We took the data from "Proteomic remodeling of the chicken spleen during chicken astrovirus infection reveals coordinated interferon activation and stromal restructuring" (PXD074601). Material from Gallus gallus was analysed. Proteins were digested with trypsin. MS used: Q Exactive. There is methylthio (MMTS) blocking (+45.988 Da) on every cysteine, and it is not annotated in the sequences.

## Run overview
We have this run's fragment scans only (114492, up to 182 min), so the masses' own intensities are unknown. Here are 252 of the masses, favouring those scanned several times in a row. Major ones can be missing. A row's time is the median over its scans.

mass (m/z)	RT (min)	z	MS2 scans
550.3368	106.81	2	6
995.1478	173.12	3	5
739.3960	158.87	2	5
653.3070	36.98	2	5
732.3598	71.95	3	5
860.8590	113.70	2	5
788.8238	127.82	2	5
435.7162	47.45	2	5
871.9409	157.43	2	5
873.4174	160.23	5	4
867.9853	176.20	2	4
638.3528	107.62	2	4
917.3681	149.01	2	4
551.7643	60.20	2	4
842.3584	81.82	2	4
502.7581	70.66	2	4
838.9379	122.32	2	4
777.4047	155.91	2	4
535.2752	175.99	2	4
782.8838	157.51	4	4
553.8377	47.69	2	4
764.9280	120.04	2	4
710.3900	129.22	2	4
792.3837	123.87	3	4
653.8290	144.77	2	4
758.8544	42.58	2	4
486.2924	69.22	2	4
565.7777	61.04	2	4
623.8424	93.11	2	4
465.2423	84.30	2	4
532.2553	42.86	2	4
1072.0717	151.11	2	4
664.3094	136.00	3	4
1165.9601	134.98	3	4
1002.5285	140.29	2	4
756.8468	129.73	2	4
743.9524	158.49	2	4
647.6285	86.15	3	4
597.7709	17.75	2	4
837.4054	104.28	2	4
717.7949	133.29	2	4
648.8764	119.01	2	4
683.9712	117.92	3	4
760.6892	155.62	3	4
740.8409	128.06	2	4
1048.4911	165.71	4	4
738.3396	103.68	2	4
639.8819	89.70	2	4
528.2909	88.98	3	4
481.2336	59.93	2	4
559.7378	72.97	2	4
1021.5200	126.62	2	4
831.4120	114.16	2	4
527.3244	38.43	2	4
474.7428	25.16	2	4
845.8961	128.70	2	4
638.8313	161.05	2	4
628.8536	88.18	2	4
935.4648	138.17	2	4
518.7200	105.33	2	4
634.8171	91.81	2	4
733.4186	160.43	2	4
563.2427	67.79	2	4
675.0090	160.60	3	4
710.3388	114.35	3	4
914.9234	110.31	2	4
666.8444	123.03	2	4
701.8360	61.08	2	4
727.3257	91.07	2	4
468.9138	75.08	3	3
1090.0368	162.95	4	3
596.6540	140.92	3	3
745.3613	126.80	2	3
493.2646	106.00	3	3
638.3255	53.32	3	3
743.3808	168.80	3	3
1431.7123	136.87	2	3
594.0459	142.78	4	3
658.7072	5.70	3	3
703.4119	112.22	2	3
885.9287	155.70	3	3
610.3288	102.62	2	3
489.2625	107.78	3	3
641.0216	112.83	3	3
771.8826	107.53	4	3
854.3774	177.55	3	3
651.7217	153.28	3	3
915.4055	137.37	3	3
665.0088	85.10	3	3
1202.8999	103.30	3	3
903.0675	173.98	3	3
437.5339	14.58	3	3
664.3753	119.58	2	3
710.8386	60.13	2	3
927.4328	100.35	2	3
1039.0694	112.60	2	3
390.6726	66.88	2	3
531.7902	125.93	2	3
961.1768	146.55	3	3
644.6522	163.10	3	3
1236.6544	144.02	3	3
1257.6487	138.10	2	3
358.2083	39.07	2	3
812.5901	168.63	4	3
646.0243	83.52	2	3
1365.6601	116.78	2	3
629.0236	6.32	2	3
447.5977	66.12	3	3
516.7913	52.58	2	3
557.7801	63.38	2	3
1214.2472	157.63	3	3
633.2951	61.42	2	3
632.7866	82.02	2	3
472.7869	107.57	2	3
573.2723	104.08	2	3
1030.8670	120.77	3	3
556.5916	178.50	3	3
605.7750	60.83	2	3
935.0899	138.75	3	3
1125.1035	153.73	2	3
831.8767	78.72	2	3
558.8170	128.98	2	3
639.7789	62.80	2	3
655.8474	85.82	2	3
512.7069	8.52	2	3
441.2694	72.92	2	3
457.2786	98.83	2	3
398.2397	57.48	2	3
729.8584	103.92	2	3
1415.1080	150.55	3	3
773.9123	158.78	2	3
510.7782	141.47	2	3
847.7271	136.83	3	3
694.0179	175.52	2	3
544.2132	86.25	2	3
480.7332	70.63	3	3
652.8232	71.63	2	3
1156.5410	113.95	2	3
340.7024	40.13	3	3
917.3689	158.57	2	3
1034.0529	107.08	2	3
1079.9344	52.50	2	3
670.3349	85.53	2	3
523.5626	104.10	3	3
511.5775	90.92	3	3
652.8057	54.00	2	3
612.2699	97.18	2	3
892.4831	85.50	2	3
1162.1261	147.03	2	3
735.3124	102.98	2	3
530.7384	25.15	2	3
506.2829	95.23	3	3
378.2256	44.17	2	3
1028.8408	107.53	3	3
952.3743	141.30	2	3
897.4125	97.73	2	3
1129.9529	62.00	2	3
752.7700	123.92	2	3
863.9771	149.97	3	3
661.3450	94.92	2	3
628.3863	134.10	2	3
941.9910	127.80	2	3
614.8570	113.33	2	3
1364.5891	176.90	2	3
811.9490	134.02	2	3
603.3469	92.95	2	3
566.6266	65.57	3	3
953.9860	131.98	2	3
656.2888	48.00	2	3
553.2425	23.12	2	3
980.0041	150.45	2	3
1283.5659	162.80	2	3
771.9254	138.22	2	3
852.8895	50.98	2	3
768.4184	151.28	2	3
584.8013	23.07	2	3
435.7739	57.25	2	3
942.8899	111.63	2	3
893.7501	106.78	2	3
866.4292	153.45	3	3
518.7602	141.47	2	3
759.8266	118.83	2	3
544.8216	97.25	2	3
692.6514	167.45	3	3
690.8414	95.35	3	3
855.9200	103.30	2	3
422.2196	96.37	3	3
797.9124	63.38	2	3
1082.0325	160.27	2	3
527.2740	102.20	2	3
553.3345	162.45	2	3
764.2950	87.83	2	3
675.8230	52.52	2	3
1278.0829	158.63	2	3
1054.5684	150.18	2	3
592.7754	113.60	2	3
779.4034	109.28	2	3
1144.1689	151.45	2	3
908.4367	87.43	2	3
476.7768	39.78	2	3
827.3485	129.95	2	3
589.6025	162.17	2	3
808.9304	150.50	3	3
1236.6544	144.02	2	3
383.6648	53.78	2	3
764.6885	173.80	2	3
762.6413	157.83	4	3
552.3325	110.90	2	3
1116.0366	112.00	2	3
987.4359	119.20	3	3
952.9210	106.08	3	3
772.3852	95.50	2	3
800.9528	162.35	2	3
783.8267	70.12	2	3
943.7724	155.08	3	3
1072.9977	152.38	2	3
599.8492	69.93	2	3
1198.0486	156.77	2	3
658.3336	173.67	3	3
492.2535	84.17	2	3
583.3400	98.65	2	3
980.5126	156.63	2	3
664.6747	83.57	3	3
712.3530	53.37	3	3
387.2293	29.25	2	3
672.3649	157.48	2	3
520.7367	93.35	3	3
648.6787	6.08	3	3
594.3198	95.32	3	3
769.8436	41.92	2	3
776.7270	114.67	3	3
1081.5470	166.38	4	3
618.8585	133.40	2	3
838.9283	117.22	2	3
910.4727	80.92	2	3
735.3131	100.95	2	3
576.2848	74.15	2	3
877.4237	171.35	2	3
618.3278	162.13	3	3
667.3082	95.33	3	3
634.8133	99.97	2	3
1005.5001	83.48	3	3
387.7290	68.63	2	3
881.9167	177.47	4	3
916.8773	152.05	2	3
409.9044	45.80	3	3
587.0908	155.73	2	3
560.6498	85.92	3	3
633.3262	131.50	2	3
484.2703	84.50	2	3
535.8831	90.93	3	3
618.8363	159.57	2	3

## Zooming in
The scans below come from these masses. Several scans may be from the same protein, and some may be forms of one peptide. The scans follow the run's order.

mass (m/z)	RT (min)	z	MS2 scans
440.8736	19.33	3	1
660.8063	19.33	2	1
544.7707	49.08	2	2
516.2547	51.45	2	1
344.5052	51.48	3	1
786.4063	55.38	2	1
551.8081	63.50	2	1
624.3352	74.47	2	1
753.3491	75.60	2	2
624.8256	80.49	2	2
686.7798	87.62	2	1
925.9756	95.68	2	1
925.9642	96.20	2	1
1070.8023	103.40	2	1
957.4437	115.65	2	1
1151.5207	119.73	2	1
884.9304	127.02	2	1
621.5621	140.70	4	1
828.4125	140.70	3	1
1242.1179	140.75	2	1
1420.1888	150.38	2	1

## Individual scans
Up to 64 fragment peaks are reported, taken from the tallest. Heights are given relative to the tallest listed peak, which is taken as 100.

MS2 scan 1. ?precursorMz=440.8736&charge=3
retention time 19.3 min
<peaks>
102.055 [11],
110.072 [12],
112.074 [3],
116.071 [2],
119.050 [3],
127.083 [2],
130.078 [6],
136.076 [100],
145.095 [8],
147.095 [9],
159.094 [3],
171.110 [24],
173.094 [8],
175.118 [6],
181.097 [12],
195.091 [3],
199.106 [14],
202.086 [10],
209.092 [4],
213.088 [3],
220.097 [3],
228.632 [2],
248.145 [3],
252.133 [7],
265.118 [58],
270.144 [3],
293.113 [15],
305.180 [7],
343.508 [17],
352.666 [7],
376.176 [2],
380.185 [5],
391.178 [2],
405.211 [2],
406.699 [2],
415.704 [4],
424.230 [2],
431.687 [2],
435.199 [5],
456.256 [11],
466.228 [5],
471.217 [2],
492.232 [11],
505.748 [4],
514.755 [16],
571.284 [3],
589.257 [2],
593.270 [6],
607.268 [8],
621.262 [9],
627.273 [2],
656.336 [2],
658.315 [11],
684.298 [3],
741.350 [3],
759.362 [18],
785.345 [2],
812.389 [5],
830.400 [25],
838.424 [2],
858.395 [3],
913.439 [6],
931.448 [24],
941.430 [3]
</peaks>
Explained peaks:
| m/z | ion |
|---|---|
| 305.180 | y(3) +GTK |
| 571.284 | y(5) +EH |
| 658.315 | y(6) +S |
| 759.362 | y(7) +T |
| 380.185 | y(7) 2+ |
| 830.400 | y(8) +A |
| 415.704 | y(8) 2+ |
| 931.448 | y(9) +T |
| 466.228 | y(9) 2+ |
| 514.755 | y(10) 2+ +P |
| 343.508 | y(10) 3+ |
| 293.113 | b(2) +YE |
| 116.071 | y(2)-NH3 2+ |
| 424.230 | y(4)-H2O |
| 741.350 | y(7)-H2O |
| 812.389 | y(8)-H2O |
| 406.699 | y(8)-H2O 2+ |
| 913.439 | y(9)-H2O |
| 505.748 | y(10)-H2O 2+ |
| 265.118 | a(2) |
| 435.199 | precursor-NH3 3+ |
| 181.097 | internal-PT-H2O |
| 199.106 | internal-PT |
| 252.133 | internal-PTA-H2O |
| 270.144 | internal-PTA |
| 102.055 | imm. E |
| 110.072 | imm. H |
| 136.076 | imm. Y |
ID: YEPTATSEHGTK
Posterior probability: 0.99
Lower-ranked matches: -
Source protein: Sodium/potassium-transporting ATPase subunit alpha-1 (ATP1A1, P09572)

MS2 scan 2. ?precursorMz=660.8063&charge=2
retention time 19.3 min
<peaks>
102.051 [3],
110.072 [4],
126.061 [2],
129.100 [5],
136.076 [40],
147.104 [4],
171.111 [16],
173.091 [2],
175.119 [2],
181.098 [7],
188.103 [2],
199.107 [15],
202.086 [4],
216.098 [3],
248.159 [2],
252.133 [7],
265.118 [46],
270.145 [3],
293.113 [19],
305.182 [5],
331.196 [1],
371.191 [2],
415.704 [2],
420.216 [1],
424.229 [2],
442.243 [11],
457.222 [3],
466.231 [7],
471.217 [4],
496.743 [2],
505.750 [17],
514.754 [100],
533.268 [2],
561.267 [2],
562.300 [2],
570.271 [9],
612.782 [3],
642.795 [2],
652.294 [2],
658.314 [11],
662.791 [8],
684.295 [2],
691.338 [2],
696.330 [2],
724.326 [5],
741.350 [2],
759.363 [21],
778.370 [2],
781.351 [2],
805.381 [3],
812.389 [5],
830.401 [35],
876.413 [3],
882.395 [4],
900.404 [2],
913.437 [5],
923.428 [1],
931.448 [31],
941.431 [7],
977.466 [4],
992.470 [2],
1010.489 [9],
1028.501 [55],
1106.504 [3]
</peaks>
Same neutral mass as scan 1, at another charge and at about the same time. Recurring here: scan 1's y(3), y(6), y(7), y(8), y(8) 2+, y(9), y(9) 2+ and y(10) 2+.
Explained peaks:
| m/z | ion |
|---|---|
| 248.159 | y(2) +TK |
| 305.182 | y(3) +G |
| 442.243 | y(4) +H |
| 658.314 | y(6) +SE |
| 759.363 | y(7) +T |
| 830.401 | y(8) +A |
| 415.704 | y(8) 2+ |
| 931.448 | y(9) +T |
| 466.231 | y(9) 2+ |
| 1028.501 | y(10) +P |
| 514.754 | y(10) 2+ |
| 293.113 | b(2) +YE |
| 424.229 | y(4)-H2O |
| 741.350 | y(7)-H2O |
| 812.389 | y(8)-H2O |
| 913.437 | y(9)-H2O |
| 457.222 | y(9)-H2O 2+ |
| 1010.489 | y(10)-H2O |
| 505.750 | y(10)-H2O 2+ |
| 570.271 | y(11)-H2O 2+ |
| 265.118 | a(2) |
| 652.294 | precursor-NH3 2+ |
| 171.111 | internal-PT-CO |
| 173.091 | internal-TA |
| 181.098 | internal-PT-H2O |
| 199.107 | internal-PT |
| 252.133 | internal-PTA-H2O |
| 270.145 | internal-PTA |
| 371.191 | internal-PTAT |
| 110.072 | imm. H |
| 136.076 | imm. Y |
ID: YEPTATSEHGTK
Posterior probability: 0.99
Lower-ranked matches: -
Source protein: Sodium/potassium-transporting ATPase subunit alpha-1 (ATP1A1, P09572)

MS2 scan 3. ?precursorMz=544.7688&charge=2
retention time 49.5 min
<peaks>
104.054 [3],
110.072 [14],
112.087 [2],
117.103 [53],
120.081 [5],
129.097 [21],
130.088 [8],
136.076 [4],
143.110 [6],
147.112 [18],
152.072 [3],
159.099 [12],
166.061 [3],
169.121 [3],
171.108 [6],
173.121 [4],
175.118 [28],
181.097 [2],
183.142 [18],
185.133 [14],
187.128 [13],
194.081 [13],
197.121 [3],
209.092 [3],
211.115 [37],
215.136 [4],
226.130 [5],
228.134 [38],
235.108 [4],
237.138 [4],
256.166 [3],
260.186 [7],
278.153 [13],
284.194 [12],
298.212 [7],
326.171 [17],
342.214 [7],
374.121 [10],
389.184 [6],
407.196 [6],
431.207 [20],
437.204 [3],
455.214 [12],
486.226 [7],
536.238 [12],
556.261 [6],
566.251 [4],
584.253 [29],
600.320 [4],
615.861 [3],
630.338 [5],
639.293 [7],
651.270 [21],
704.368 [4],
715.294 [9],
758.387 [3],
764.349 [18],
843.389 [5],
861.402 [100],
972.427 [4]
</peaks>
Explained peaks:
| m/z | ion |
|---|---|
| 147.112 | y(1) +K |
| 278.153 | y(2) +M |
| 407.196 | y(3) +E |
| 536.238 | y(4) +E |
| 651.270 | y(5) +D |
| 764.349 | y(6) +L |
| 861.402 | y(7) +P |
| 431.207 | y(7) 2+ |
| 228.134 | b(2) +VQ |
| 130.088 | y(1)-NH3 |
| 389.184 | y(3)-H2O |
| 843.389 | y(7)-H2O |
| 972.427 | y(8)-NH3 |
| 486.226 | y(8)-H2O 2+ |
| 326.171 | internal-PLD |
| 374.121 | internal-DEE |
| 455.214 | internal-PLDE |
| 584.253 | internal-PLDEE |
| 715.294 | internal-PLDEEM |
| 104.054 | imm. M |
ID: VQPLDEEMK
Posterior probability: 0.99
Lower-ranked matches: -
Source protein: a variant or close relative of Sodium/potassium-transporting ATPase subunit alpha-1 (ATP1A1, P09572)

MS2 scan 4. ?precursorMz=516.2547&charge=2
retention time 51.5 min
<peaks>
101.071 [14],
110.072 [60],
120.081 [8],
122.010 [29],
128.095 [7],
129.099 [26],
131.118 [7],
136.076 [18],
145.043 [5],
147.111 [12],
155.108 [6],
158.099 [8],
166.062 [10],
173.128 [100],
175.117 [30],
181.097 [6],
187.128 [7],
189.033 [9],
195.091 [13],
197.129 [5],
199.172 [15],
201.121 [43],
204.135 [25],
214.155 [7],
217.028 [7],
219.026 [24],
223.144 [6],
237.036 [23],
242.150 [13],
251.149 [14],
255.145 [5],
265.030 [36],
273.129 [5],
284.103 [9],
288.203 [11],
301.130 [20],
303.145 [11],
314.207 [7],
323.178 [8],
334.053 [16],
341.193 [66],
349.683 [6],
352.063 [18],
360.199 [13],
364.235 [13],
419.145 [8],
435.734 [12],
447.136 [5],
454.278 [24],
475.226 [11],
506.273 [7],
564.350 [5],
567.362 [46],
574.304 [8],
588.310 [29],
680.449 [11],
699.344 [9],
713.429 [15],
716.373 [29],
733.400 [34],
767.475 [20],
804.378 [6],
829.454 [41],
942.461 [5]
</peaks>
Explained peaks:
| m/z | ion |
|---|---|
| 147.111 | y(1) +K |
| 204.135 | y(2) +G |
| 341.193 | y(3) +H |
| 454.278 | y(4) +I |
| 567.362 | y(5) +L |
| 680.449 | y(6) +I |
| 767.475 | y(7) +S |
| 265.030 | b(2) +CD |
| 352.063 | b(3) +S |
| 334.053 | b(3)-H2O |
| 447.136 | b(4)-H2O |
| 122.010 | a(1) |
| 237.036 | a(2) |
| 364.235 | internal-LIH |
| 110.072 | imm. H |
ID: CDSILIHGK
Posterior probability: 0.99
Lower-ranked matches: -
Source protein: Sodium/potassium-transporting ATPase subunit alpha-1 (ATP1A1, P09572)
Looks chimeric with: TVLQIDNAR (2+, m/z 515.29): y(1) 175.117, b(2) 201.121, b(3) 314.207, y(3) 360.199, y(4) 475.226, y(5) 588.310, y(6) 716.373, y(7) 829.454

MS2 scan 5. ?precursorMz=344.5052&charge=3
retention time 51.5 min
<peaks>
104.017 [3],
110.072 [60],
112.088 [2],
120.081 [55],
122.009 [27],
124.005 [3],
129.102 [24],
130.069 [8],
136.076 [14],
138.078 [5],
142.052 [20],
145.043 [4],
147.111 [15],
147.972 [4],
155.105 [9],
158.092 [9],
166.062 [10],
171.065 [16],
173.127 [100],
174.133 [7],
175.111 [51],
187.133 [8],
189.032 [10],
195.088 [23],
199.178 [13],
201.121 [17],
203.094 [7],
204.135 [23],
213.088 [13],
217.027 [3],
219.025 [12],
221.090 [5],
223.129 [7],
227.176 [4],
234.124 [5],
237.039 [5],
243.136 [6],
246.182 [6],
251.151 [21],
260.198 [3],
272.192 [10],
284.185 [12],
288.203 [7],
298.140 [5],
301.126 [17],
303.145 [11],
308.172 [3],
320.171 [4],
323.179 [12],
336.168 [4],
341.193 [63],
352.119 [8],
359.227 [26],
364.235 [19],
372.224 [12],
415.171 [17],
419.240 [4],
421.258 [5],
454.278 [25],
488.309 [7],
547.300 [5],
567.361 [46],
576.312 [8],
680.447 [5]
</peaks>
Same neutral mass as scan 4, in a different charge state and at about the same time. The peaks in common include scan 4's y(1), y(2), y(3), y(4), y(5) and y(6).
Explained peaks:
| m/z | ion |
|---|---|
| 147.111 | y(1) +K |
| 204.135 | y(2) +G |
| 341.193 | y(3) +H |
| 454.278 | y(4) +I |
| 567.361 | y(5) +L |
| 284.185 | y(5) 2+ |
| 680.447 | y(6) +I |
| 129.102 | y(1)-H2O |
| 122.009 | a(1) |
| 237.039 | a(2) |
| 308.172 | internal-IHG |
| 364.235 | internal-LIH |
| 421.258 | internal-LIHG |
| 110.072 | imm. H |
ID: CDSILIHGK
Posterior probability: 0.98
Lower-ranked matches: -
Source protein: Sodium/potassium-transporting ATPase subunit alpha-1 (ATP1A1, P09572)

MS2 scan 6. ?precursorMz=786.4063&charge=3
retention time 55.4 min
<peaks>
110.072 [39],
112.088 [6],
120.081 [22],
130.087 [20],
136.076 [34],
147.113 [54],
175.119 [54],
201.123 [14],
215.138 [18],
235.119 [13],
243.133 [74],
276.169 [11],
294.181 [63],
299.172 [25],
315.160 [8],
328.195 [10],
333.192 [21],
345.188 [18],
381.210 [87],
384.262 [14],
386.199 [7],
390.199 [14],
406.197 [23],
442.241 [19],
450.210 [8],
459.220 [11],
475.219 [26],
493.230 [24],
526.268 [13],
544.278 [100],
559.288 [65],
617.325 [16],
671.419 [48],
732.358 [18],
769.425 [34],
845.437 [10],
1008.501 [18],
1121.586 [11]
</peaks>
Explained peaks: none
ID: none found

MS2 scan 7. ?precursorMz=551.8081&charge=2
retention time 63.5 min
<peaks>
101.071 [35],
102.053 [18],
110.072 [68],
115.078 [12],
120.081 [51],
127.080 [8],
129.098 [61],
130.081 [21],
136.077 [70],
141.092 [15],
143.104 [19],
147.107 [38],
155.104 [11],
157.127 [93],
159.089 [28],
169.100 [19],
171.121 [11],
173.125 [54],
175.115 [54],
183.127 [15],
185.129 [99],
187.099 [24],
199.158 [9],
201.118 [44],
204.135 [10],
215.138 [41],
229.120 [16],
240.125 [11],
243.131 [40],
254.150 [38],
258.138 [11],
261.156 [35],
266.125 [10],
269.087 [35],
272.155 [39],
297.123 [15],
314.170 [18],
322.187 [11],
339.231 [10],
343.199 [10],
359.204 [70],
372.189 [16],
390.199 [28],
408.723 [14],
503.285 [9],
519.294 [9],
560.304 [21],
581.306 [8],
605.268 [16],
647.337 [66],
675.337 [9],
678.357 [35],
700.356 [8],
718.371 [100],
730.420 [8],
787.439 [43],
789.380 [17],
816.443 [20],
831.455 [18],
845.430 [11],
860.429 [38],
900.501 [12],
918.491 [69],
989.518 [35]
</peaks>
Explained peaks:
| m/z | ion |
|---|---|
| 204.135 | y(2) +GK |
| 261.156 | y(3) +G |
| 390.199 | y(4) +E |
| 503.285 | y(5) +L |
| 560.304 | y(6) +G |
| 647.337 | y(7) +S |
| 718.371 | y(8) +A |
| 831.455 | y(9) +L |
| 918.491 | y(10) +S |
| 989.518 | y(11) +A |
| 185.129 | b(2) +IA |
| 272.155 | b(3) +S |
| 372.189 | y(4)-H2O |
| 700.356 | y(8)-H2O |
| 254.150 | b(3)-H2O |
| 343.199 | internal-ASLA |
ID: IASLASGLEGGK
Posterior probability: 0.99
Lower-ranked matches: -
Source protein: Sodium/potassium-transporting ATPase subunit alpha-1 (ATP1A1, P09572)
Looks chimeric with: LEAALMDPSR (2+, m/z 551.78): b(3) 314.170, y(3) 359.204, y(5) 605.268, y(8) 860.429

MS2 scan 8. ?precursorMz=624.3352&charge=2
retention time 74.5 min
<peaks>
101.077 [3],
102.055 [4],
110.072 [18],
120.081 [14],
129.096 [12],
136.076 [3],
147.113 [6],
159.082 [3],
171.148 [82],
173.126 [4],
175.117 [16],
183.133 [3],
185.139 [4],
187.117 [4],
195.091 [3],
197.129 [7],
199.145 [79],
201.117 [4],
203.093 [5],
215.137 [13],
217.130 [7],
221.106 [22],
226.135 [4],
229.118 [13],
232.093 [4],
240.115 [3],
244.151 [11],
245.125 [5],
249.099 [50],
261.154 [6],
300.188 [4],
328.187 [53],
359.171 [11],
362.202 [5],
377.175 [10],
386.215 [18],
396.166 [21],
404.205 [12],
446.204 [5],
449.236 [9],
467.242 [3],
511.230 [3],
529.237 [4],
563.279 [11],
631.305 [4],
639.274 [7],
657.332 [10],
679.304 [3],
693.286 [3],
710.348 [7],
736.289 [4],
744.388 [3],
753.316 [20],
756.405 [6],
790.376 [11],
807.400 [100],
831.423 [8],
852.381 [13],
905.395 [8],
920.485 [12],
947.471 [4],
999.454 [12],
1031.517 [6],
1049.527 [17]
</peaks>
Explained peaks:
| m/z | ion |
|---|---|
| 147.113 | y(1) +K |
| 261.154 | y(2) +N |
| 362.202 | y(3) +T |
| 449.236 | y(4) +S |
| 563.279 | y(5) +N |
| 710.348 | y(6) +F |
| 807.400 | y(7) +P |
| 404.205 | y(7) 2+ |
| 920.485 | y(8) +I |
| 1049.527 | y(9) +E |
| 199.145 | b(2) +VV |
| 328.187 | b(3) +E |
| 790.376 | y(7)-NH3 |
| 1031.517 | y(9)-H2O |
| 171.148 | a(2) |
| 229.118 | internal-VE |
| 359.171 | internal-PFN |
| 446.204 | internal-PFNS |
| 102.055 | imm. E |
| 120.081 | imm. F |
ID: VVEIPFNSTNK
Posterior probability: 0.99
Lower-ranked matches: -
Source protein: Sodium/potassium-transporting ATPase subunit alpha-1 (ATP1A1, P09572)
Looks chimeric with: SGSLCVGVDPNR (2+, m/z 625.29): b(3) 232.093, y(3) 386.215, y(6) 657.332, y(7) 756.405, y(8) 905.395

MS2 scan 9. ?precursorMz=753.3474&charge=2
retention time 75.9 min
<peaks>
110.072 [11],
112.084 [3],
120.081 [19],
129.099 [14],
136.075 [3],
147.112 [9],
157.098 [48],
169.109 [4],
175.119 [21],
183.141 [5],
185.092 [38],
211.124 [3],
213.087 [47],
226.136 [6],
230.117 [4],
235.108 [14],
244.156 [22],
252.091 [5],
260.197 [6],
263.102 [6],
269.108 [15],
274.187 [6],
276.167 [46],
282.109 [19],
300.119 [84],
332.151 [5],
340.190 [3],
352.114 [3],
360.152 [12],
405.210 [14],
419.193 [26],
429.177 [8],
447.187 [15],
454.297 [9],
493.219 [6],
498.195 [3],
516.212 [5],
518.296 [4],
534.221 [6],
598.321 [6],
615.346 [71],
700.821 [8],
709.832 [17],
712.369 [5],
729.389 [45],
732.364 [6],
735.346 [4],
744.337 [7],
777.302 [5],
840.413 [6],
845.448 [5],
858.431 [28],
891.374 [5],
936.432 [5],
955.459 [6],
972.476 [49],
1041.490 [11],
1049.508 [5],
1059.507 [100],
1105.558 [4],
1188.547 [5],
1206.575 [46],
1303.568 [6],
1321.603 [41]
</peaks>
Explained peaks:
| m/z | ion |
|---|---|
| 175.119 | y(1) +R |
| 276.167 | y(2) +T |
| 405.210 | y(3) +E |
| 518.296 | y(4) +L |
| 615.346 | y(5) +P |
| 729.389 | y(6) +N |
| 858.431 | y(7) +E |
| 972.476 | y(8) +N |
| 1059.507 | y(9) +S |
| 1206.575 | y(10) +F |
| 1321.603 | y(11) +D |
| 709.832 | y(12) 2+ +P |
| 185.092 | b(2) +SP |
| 300.119 | b(3) +D |
| 447.187 | b(4) +F |
| 534.221 | b(5) +S |
| 777.302 | b(7) +NE |
| 598.321 | y(5)-NH3 |
| 712.369 | y(6)-NH3 |
| 840.413 | y(7)-H2O |
| 1041.490 | y(9)-H2O |
| 700.821 | y(12)-H2O 2+ |
| 282.109 | b(3)-H2O |
| 429.177 | b(4)-H2O |
| 516.212 | b(5)-H2O |
| 157.098 | a(2) |
| 419.193 | a(4) |
| 744.337 | precursor-H2O 2+ |
| 213.087 | internal-PD |
| 235.108 | internal-FS |
| 263.102 | internal-DF |
| 120.081 | imm. F |
ID: SPDFSNENPLETR
Posterior probability: 0.99
Lower-ranked matches: -
Source protein: Sodium/potassium-transporting ATPase subunit alpha-1 (ATP1A1, P09572)

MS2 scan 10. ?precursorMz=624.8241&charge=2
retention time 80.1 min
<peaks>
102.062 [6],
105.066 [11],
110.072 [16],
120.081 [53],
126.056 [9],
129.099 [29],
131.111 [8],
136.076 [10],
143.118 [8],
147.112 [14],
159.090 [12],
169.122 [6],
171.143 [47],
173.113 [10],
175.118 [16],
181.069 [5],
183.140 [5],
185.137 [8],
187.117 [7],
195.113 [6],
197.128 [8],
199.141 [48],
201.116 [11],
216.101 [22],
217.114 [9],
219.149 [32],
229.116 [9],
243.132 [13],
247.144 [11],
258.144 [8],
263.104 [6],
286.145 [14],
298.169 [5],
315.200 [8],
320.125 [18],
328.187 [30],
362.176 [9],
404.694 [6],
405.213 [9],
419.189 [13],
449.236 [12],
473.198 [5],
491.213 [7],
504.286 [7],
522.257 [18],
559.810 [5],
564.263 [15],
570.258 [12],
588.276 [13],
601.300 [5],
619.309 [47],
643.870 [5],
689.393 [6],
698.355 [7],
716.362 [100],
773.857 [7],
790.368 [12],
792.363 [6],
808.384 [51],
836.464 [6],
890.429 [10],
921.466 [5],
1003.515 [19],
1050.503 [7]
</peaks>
Against scan 8, this peptide measures about 0.98 Da heavier. Recurring here: scan 8's b(2), b(3), y(1) and y(4). Moved by the same mass, divided by the ion's charge: that scan's y(5) to 564.263, y(7) to 808.384, y(7) 2+ to 404.694, y(8) to 921.466, y(9) to 1050.503.
Explained peaks:
| m/z | ion |
|---|---|
| 147.112 | y(1) +K |
| 449.236 | y(4) +STN |
| 564.263 | y(5) +N[+0.9840] |
| 808.384 | y(7) +PF |
| 404.694 | y(7) 2+ |
| 921.466 | y(8) +I |
| 1050.503 | y(9) +E |
| 199.141 | b(2) +VV |
| 328.187 | b(3) +E |
| 790.368 | y(7)-H2O |
| 120.081 | imm. F |
ID: VVEIPFN[+0.9840]STNK
Posterior probability: 0.90
Lower-ranked matches: VVEIPFNSTN[+0.9840]K 0.10
The doubt is over which residue is modified.
Source protein: Sodium/potassium-transporting ATPase subunit alpha-1 (ATP1A1, P09572)

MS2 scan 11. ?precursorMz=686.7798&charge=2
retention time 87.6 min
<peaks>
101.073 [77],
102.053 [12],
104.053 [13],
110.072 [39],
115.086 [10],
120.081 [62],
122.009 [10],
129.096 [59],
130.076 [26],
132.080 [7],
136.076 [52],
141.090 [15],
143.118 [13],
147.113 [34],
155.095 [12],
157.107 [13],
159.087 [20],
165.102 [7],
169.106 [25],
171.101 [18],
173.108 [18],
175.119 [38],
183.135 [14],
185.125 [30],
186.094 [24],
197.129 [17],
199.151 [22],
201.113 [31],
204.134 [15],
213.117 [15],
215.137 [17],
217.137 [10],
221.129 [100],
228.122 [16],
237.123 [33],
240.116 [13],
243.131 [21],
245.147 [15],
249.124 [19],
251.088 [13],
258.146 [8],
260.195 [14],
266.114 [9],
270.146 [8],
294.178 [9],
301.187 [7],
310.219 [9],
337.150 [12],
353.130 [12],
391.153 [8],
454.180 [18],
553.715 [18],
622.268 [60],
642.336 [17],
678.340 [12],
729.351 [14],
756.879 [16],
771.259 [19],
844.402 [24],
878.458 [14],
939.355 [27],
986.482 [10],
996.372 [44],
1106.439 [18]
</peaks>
Explained peaks:
| m/z | ion |
|---|---|
| 147.113 | y(1) +K |
| 204.134 | y(2) +G |
| 353.130 | y(3) +C |
| 454.180 | y(4) +T |
| 622.268 | y(6) +PA |
| 771.259 | y(7) +C |
| 939.355 | y(9) +PA |
| 996.372 | y(10) +G |
| 249.124 | b(2) +TF |
| 553.715 | y(11)-H2O 2+ |
| 221.129 | a(2) |
| 270.146 | internal-PAT |
| 120.081 | imm. F |
ID: TFQGPACPATCGK
Posterior probability: 0.99
Lower-ranked matches: -
Source protein: Angio-associated migratory cell protein (AAMP, A0A8V0Z8Z5)

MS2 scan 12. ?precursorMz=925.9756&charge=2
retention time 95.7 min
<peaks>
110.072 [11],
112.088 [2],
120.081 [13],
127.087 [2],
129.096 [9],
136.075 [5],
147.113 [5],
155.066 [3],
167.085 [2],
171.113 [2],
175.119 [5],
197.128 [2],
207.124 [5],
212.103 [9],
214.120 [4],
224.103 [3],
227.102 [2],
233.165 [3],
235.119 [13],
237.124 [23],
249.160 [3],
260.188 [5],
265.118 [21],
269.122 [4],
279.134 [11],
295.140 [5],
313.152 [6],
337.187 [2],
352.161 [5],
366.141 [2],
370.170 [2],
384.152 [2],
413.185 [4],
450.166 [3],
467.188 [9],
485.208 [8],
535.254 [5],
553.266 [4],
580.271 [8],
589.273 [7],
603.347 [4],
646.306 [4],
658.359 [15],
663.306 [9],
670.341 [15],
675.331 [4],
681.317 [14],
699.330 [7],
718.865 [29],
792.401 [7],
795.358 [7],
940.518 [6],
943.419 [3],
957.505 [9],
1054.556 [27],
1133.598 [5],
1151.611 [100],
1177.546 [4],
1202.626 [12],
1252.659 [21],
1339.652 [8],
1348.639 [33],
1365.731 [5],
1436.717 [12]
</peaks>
Explained peaks:
| m/z | ion |
|---|---|
| 147.113 | y(1) +K |
| 658.359 | y(5) |
| 957.505 | y(8) +PTT |
| 1054.556 | y(9) +P |
| 1151.611 | y(10) +P |
| 1252.659 | y(11) +T |
| 1365.731 | y(12) +L |
| 384.152 | b(4) |
| 699.330 | b(7) +TLT |
| 1133.598 | y(10)-H2O |
| 366.141 | b(4)-H2O |
| 467.188 | b(5)-H2O |
| 580.271 | b(6)-H2O |
| 681.317 | b(7)-H2O |
| 295.140 | internal-PNT-H2O |
| 313.152 | internal-PNT |
| 370.170 | internal-GPNT |
| 413.185 | internal-PEW |
ID: DGPNTLTPPPTTPEWVK isolated at M+1
Posterior probability: 0.99
Lower-ranked matches: -
Source protein: Sodium/potassium-transporting ATPase subunit alpha-1 (ATP1A1, P09572)

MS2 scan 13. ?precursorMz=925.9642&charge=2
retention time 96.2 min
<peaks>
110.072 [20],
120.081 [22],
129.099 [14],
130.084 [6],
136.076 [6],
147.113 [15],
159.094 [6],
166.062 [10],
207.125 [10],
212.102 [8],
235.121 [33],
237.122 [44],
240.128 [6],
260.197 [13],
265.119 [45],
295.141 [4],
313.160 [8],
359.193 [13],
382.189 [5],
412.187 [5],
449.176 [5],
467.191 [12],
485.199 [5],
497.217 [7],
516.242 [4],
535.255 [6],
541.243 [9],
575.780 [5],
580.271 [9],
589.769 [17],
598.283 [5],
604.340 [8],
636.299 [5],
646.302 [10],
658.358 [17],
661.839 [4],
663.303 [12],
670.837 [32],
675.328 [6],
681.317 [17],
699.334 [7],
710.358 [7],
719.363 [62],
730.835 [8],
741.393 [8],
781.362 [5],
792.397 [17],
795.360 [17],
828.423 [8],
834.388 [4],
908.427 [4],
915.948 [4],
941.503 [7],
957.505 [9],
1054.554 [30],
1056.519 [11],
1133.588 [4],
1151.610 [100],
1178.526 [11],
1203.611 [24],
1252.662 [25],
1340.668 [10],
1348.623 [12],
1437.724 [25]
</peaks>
Explained peaks:
| m/z | ion |
|---|---|
| 147.113 | y(1) +K |
| 658.358 | y(5) |
| 957.505 | y(8) +PTT |
| 1054.554 | y(9) +P |
| 1151.610 | y(10) +P |
| 1252.662 | y(11) +T |
| 485.199 | b(5) |
| 598.283 | b(6) +L |
| 699.334 | b(7) +T |
| 741.393 | y(6)-H2O |
| 467.191 | b(5)-H2O |
| 580.271 | b(6)-H2O |
| 681.317 | b(7)-H2O |
| 159.094 | imm. W |
ID: DGPNTLTPPPTTPEWVK isolated at M+1
Posterior probability: 0.90
Lower-ranked matches: -
Source protein: Sodium/potassium-transporting ATPase subunit alpha-1 (ATP1A1, P09572)

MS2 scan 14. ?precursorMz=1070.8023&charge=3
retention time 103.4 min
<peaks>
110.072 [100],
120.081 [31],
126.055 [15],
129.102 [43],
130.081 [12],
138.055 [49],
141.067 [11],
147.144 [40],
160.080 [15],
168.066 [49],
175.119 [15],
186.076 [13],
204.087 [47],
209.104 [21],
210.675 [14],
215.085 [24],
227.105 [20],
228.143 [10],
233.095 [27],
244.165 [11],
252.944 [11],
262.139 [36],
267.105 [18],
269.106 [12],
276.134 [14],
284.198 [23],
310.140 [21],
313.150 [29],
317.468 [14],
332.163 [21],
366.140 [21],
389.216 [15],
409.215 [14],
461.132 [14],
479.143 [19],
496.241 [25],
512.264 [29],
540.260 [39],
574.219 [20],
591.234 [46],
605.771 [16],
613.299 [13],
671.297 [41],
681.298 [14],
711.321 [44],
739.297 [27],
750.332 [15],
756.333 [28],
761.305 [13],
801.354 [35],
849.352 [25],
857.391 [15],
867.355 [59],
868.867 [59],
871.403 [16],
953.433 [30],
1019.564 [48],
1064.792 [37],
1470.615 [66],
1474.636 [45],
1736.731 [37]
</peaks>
Explained peaks:
| m/z | ion |
|---|---|
| 262.139 | y(2) +DK |
| 409.215 | y(3) +F |
| 496.241 | y(4) +S |
| 711.321 | y(7) +SGA |
| 953.433 | y(9) +NQ |
| 1470.615 | y(14) |
| 1736.731 | y(16) +HE |
| 868.867 | y(16) 2+ |
| 233.095 | b(2) +MT |
| 332.163 | b(3) +V |
| 540.260 | b(5) +AH |
| 671.297 | b(6) +M |
| 857.391 | b(7) +W |
| 681.298 | b(11) 2+ |
| 1474.636 | b(12) +I |
| 129.102 | y(1)-H2O |
| 215.085 | b(2)-H2O |
| 512.264 | a(5) |
| 1064.792 | precursor-H2O 3+ |
| 209.104 | internal-AH |
| 269.106 | internal-HM |
| 110.072 | imm. H |
| 120.081 | imm. F |
ID: MTVAHMWFDNQIHEADTTENQSGASFDK
Posterior probability: 0.90
Lower-ranked matches: -
Source protein: Sodium/potassium-transporting ATPase subunit alpha-1 (ATP1A1, P09572)

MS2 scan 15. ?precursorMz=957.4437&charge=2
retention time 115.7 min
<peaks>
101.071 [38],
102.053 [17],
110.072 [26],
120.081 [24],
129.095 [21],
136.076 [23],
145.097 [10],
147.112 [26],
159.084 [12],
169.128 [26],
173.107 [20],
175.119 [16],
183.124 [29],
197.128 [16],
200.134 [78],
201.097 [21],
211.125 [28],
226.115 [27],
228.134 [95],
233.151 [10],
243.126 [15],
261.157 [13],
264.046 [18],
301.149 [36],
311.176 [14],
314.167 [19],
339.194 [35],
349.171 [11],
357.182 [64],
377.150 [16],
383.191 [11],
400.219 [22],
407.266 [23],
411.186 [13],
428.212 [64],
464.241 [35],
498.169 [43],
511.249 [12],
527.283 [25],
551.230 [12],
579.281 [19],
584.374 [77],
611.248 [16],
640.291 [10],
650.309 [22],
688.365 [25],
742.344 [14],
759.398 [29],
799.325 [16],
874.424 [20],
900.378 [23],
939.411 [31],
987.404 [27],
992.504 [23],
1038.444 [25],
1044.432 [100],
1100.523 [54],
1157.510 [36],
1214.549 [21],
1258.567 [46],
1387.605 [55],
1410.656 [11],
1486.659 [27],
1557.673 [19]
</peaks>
Explained peaks:
| m/z | ion |
|---|---|
| 147.112 | y(1) +K |
| 349.171 | y(3) +SD |
| 498.169 | y(4) +C |
| 611.248 | y(5) +I |
| 799.325 | y(7) +ST |
| 900.378 | y(8) +T |
| 987.404 | y(9) +S |
| 1044.432 | y(10) +G |
| 1157.510 | y(11) +L |
| 1258.567 | y(12) +T |
| 1387.605 | y(13) +E |
| 1486.659 | y(14) +V |
| 228.134 | b(2) +NL |
| 357.182 | b(3) +E |
| 428.212 | b(4) +A |
| 527.283 | b(5) +V |
| 411.186 | b(4)-NH3 |
| 400.219 | a(4) |
ID: NLEAVETLGSTSTICSDK
Posterior probability: 0.99
Lower-ranked matches: -
Source protein: a variant or close relative of Sodium/potassium-transporting ATPase subunit alpha-1 (ATP1A1, P09572)

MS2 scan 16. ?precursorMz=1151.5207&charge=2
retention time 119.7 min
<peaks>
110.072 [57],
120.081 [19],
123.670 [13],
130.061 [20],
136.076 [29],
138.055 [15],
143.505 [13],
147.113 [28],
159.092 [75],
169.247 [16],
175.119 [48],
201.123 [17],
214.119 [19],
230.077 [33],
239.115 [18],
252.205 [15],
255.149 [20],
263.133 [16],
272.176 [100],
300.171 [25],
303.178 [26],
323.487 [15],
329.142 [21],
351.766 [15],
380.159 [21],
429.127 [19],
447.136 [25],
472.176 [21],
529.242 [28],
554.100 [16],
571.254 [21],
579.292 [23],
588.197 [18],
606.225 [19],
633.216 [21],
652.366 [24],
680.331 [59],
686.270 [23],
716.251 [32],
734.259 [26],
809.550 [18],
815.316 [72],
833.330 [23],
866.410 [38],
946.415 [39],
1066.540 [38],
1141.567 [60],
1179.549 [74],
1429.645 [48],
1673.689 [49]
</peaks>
Explained peaks:
| m/z | ion |
|---|---|
| 175.119 | y(1) +R |
| 303.178 | y(2) +Q |
| 579.292 | y(4) +FE |
| 680.331 | y(5) +T |
| 866.410 | y(6) +W |
| 1179.549 | y(9) +GQQ |
| 1429.645 | y(11) +SY |
| 1673.689 | y(13) +ED |
| 300.171 | b(2) +WI |
| 529.242 | b(4) +ND |
| 272.176 | a(2) |
| 230.077 | internal-ND |
| 329.142 | internal-NDV |
| 120.081 | imm. F |
| 136.076 | imm. Y |
| 159.092 | imm. W |
ID: WINDVEDSYGQQWTFEQR isolated at M+1
Posterior probability: 0.99
Lower-ranked matches: -
Source protein: Sodium/potassium-transporting ATPase subunit alpha-1 (ATP1A1, P09572)

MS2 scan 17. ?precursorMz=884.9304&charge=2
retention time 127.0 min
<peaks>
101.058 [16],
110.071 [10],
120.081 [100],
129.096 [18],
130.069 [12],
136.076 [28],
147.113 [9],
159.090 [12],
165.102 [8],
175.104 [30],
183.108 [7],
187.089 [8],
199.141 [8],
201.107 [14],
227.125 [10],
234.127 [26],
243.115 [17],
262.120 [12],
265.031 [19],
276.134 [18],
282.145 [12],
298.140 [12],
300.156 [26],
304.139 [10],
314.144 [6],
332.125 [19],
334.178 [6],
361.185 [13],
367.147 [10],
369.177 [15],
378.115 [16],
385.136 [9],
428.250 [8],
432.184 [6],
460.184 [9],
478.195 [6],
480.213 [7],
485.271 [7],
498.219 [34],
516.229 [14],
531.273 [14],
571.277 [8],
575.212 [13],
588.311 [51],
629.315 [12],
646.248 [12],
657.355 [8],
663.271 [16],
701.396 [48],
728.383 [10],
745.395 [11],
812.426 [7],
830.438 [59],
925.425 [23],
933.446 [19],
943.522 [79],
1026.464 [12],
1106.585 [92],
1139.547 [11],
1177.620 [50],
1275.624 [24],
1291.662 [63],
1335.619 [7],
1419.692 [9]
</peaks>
Explained peaks:
| m/z | ion |
|---|---|
| 361.185 | y(3) +GER |
| 588.311 | y(6) +GGL |
| 701.396 | y(7) +L |
| 830.438 | y(8) +E |
| 943.522 | y(9) +L |
| 1106.585 | y(10) +Y |
| 1177.620 | y(11) +A |
| 1291.662 | y(12) +N |
| 478.195 | b(4) |
| 663.271 | b(6) +NA |
| 571.277 | y(6)-NH3 |
| 812.426 | y(8)-H2O |
| 332.125 | b(3)-H2O |
| 460.184 | b(4)-H2O |
| 575.212 | b(5)-NH3 |
| 646.248 | b(6)-NH3 |
| 276.134 | internal-FQ |
| 282.145 | internal-ELG-H2O |
| 300.156 | internal-ELG |
| 314.144 | internal-QNA |
| 120.081 | imm. F |
| 136.076 | imm. Y |
ID: DSFQNAYLELGGLGER
Posterior probability: 0.99
Lower-ranked matches: -
Source protein: a variant or close relative of Sodium/potassium-transporting ATPase subunit alpha-1 (ATP1A1, P09572)

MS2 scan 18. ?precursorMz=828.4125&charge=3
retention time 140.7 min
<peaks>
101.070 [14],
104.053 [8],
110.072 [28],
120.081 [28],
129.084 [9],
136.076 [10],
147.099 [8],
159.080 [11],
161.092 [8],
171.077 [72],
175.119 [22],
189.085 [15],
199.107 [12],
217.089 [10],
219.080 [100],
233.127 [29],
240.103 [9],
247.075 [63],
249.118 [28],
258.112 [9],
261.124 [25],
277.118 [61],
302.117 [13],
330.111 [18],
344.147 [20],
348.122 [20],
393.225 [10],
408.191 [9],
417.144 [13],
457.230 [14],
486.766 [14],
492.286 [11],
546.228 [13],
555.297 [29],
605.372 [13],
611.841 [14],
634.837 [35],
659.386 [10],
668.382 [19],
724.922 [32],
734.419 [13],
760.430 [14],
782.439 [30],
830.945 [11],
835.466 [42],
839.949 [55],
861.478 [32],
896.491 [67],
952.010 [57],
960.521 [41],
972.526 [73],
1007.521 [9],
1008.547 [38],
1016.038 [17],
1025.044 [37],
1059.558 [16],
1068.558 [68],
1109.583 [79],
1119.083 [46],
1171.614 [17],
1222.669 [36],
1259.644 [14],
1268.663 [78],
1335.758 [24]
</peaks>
Explained peaks:
| m/z | ion |
|---|---|
| 175.119 | y(1) +R |
| 393.225 | y(3) +FA |
| 605.372 | y(5) +IV |
| 734.419 | y(6) +E |
| 835.466 | y(7) +T |
| 972.526 | y(8) +H |
| 486.766 | y(8) 2+ |
| 1109.583 | y(9) +H |
| 555.297 | y(9) 2+ |
| 1222.669 | y(10) +L |
| 611.841 | y(10) 2+ |
| 1335.758 | y(11) +L |
| 668.382 | y(11) 2+ |
| 724.922 | y(12) 2+ +I |
| 782.439 | y(13) 2+ +D |
| 839.949 | y(14) 2+ +D |
| 896.491 | y(15) 2+ +L |
| 960.521 | y(16) 2+ +Q |
| 1025.044 | y(17) 2+ +E |
| 1068.558 | y(18) 2+ +S |
| 1119.083 | y(19) 2+ +T |
| 247.075 | b(2) +DM |
| 348.122 | b(3) +T |
| 830.945 | y(14)-H2O 2+ |
| 952.010 | y(16)-NH3 2+ |
| 1016.038 | y(17)-H2O 2+ |
| 1059.558 | y(18)-H2O 2+ |
| 330.111 | b(3)-H2O |
| 417.144 | b(4)-H2O |
| 219.080 | a(2) |
| 161.092 | internal-TS-CO |
| 171.077 | internal-TS-H2O |
| 189.085 | internal-TS |
| 344.147 | internal-LDD |
| 457.230 | internal-LDDI |
| 101.070 | imm. Q |
| 104.053 | imm. M |
| 110.072 | imm. H |
| 120.081 | imm. F |
ID: DMTSEQLDDILLHHTEIVFAR
Posterior probability: 0.99
Lower-ranked matches: -
Source protein: Sodium/potassium-transporting ATPase subunit alpha-1 (ATP1A1, P09572)

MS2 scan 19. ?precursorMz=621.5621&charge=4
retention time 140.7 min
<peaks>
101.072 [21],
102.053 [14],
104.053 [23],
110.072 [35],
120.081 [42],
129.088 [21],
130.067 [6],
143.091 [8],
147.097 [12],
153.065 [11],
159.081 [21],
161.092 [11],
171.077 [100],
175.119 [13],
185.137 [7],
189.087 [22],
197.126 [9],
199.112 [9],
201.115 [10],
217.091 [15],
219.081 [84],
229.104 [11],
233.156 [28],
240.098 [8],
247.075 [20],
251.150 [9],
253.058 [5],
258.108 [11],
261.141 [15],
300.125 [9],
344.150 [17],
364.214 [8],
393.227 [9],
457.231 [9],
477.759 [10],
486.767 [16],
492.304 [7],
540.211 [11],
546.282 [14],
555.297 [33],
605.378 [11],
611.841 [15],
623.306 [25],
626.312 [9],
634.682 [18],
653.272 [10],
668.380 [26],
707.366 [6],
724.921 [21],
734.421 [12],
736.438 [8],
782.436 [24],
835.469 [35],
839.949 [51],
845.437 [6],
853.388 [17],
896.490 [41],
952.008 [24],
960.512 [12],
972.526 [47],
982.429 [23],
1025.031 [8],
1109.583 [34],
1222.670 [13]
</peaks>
The same neutral mass as scan 18, at another charge and at about the same time. The peaks in common include that scan's y(10), y(10) 2+, y(11) 2+, y(12) 2+, y(13) 2+, y(14) 2+, y(15) 2+ and y(16) 2+.
Explained peaks:
| m/z | ion |
|---|---|
| 175.119 | y(1) +R |
| 393.227 | y(3) +FA |
| 605.378 | y(5) +IV |
| 734.421 | y(6) +E |
| 835.469 | y(7) +T |
| 972.526 | y(8) +H |
| 486.767 | y(8) 2+ |
| 1109.583 | y(9) +H |
| 555.297 | y(9) 2+ |
| 1222.670 | y(10) +L |
| 611.841 | y(10) 2+ |
| 668.380 | y(11) 2+ +L |
| 724.921 | y(12) 2+ +I |
| 782.436 | y(13) 2+ +D |
| 839.949 | y(14) 2+ +D |
| 896.490 | y(15) 2+ +L |
| 960.512 | y(16) 2+ +Q |
| 247.075 | b(2) +DM |
| 477.759 | y(8)-H2O 2+ |
| 952.008 | y(16)-NH3 2+ |
| 219.081 | a(2) |
| 161.092 | internal-TS-CO |
| 171.077 | internal-TS-H2O |
| 189.087 | internal-TS |
| 240.098 | internal-EQ-H2O |
| 251.150 | internal-LH |
| 258.108 | internal-EQ |
| 457.231 | internal-LDDI |
| 101.072 | imm. Q |
| 102.053 | imm. E |
| 104.053 | imm. M |
| 110.072 | imm. H |
| 120.081 | imm. F |
ID: DMTSEQLDDILLHHTEIVFAR
Posterior probability: 0.99
Lower-ranked matches: -
Source protein: Sodium/potassium-transporting ATPase subunit alpha-1 (ATP1A1, P09572)

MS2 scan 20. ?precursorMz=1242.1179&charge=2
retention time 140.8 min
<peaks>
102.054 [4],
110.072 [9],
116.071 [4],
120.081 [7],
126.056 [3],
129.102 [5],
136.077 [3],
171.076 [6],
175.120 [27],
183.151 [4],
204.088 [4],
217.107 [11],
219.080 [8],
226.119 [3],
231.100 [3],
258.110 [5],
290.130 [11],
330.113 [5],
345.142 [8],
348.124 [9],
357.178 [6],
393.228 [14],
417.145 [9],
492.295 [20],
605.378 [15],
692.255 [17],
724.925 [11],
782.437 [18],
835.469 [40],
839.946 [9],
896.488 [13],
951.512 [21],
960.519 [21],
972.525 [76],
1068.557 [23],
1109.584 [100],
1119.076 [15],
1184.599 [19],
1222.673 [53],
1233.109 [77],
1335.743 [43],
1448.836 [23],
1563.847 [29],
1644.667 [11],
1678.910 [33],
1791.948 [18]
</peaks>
Same neutral mass as scan 19, at another charge and at about the same time. The peaks in common include scan 19's y(8), y(9), y(10), y(12) 2+, y(13) 2+, y(14) 2+, y(15) 2+ and y(16) 2+.
Explained peaks:
| m/z | ion |
|---|---|
| 175.120 | y(1) +R |
| 393.228 | y(3) +FA |
| 492.295 | y(4) +V |
| 605.378 | y(5) +I |
| 835.469 | y(7) +TE |
| 972.525 | y(8) +H |
| 1109.584 | y(9) +H |
| 1222.673 | y(10) +L |
| 1335.743 | y(11) +L |
| 1448.836 | y(12) +I |
| 724.925 | y(12) 2+ |
| 1563.847 | y(13) +D |
| 782.437 | y(13) 2+ |
| 1678.910 | y(14) +D |
| 839.946 | y(14) 2+ |
| 1791.948 | y(15) +L |
| 896.488 | y(15) 2+ |
| 960.519 | y(16) 2+ +Q |
| 1068.557 | y(18) 2+ +SE |
| 1119.076 | y(19) 2+ +T |
| 1184.599 | y(20) 2+ +M |
| 348.124 | b(3) +DMT |
| 692.255 | b(6) +SEQ |
| 951.512 | y(16)-H2O 2+ |
| 330.113 | b(3)-H2O |
| 417.145 | b(4)-H2O |
| 219.080 | a(2) |
| 1233.109 | precursor-H2O 2+ |
| 258.110 | internal-EQ |
| 345.142 | internal-SEQ |
| 357.178 | internal-QLD |
| 102.054 | imm. E |
| 110.072 | imm. H |
| 120.081 | imm. F |
ID: DMTSEQLDDILLHHTEIVFAR
Posterior probability: 0.99
Lower-ranked matches: -
Source protein: Sodium/potassium-transporting ATPase subunit alpha-1 (ATP1A1, P09572)

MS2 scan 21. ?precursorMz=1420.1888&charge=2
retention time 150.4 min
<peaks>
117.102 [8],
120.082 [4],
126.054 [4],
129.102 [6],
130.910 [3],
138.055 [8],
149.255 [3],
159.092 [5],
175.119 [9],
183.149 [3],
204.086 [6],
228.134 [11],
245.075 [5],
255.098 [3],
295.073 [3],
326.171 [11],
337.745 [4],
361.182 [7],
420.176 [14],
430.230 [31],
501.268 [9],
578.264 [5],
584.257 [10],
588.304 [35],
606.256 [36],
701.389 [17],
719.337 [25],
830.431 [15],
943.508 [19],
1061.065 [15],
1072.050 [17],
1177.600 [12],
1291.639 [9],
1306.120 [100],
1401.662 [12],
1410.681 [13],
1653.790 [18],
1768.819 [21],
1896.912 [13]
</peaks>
Explained peaks:
| m/z | ion |
|---|---|
| 175.119 | y(1) +R |
| 361.182 | y(3) +GE |
| 588.304 | y(6) +GGL |
| 701.389 | y(7) +L |
| 830.431 | y(8) +E |
| 943.508 | y(9) +L |
| 1177.600 | y(11) +AY |
| 1291.639 | y(12) +N |
| 1653.790 | y(15) +SFQ |
| 1768.819 | y(16) +D |
| 1896.912 | y(17) +K |
| 1306.120 | y(23) 2+ |
| 228.134 | b(2) +VQ |
| 1401.662 | b(12)-H2O |
| 1410.681 | precursor-H2O 2+ |
| 245.075 | internal-DE |
| 326.171 | internal-PLD |
| 120.082 | imm. F |
ID: VQPLDEEMKDSFQNAYLELGGLGER isolated at M+1
Posterior probability: 0.90
Lower-ranked matches: -
Source protein: a variant or close relative of Sodium/potassium-transporting ATPase subunit alpha-1 (ATP1A1, P09572)

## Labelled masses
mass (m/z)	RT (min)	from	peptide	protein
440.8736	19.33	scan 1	YEPTATSEHGTK	ATP1A1
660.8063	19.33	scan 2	YEPTATSEHGTK	ATP1A1
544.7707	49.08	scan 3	VQPLDEEMK	a variant or close relative of ATP1A1
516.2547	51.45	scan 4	CDSILIHGK	ATP1A1
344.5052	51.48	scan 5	CDSILIHGK	ATP1A1
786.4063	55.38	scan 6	no label	-
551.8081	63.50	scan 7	IASLASGLEGGK	ATP1A1
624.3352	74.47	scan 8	VVEIPFNSTNK	ATP1A1
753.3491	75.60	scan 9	SPDFSNENPLETR	ATP1A1
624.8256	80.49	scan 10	VVEIPFN[+0.9840]STNK (site uncertain)	ATP1A1
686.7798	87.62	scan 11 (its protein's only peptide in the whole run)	TFQGPACPATCGK	AAMP (rests on one peptide)
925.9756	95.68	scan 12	DGPNTLTPPPTTPEWVK isolated at M+1	ATP1A1
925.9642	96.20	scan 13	DGPNTLTPPPTTPEWVK isolated at M+1	ATP1A1
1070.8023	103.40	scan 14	MTVAHMWFDNQIHEADTTENQSGASFDK	ATP1A1
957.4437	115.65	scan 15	NLEAVETLGSTSTICSDK	a variant or close relative of ATP1A1
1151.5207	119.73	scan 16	WINDVEDSYGQQWTFEQR isolated at M+1	ATP1A1
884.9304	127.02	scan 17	DSFQNAYLELGGLGER	a variant or close relative of ATP1A1
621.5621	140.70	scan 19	DMTSEQLDDILLHHTEIVFAR	ATP1A1
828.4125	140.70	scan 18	DMTSEQLDDILLHHTEIVFAR	ATP1A1
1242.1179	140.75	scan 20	DMTSEQLDDILLHHTEIVFAR	ATP1A1
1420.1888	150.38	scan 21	VQPLDEEMKDSFQNAYLELGGLGER isolated at M+1	a variant or close relative of ATP1A1

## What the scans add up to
- Scans 1, 2, 3, 4, 5, 7, 8, 9, 10, 12, 13, 14, 15, 16, 17, 18, 19, 20 and 21: 13 peptides of Sodium/potassium-transporting ATPase subunit alpha-1 (ATP1A1, P09572) or of its close relatives.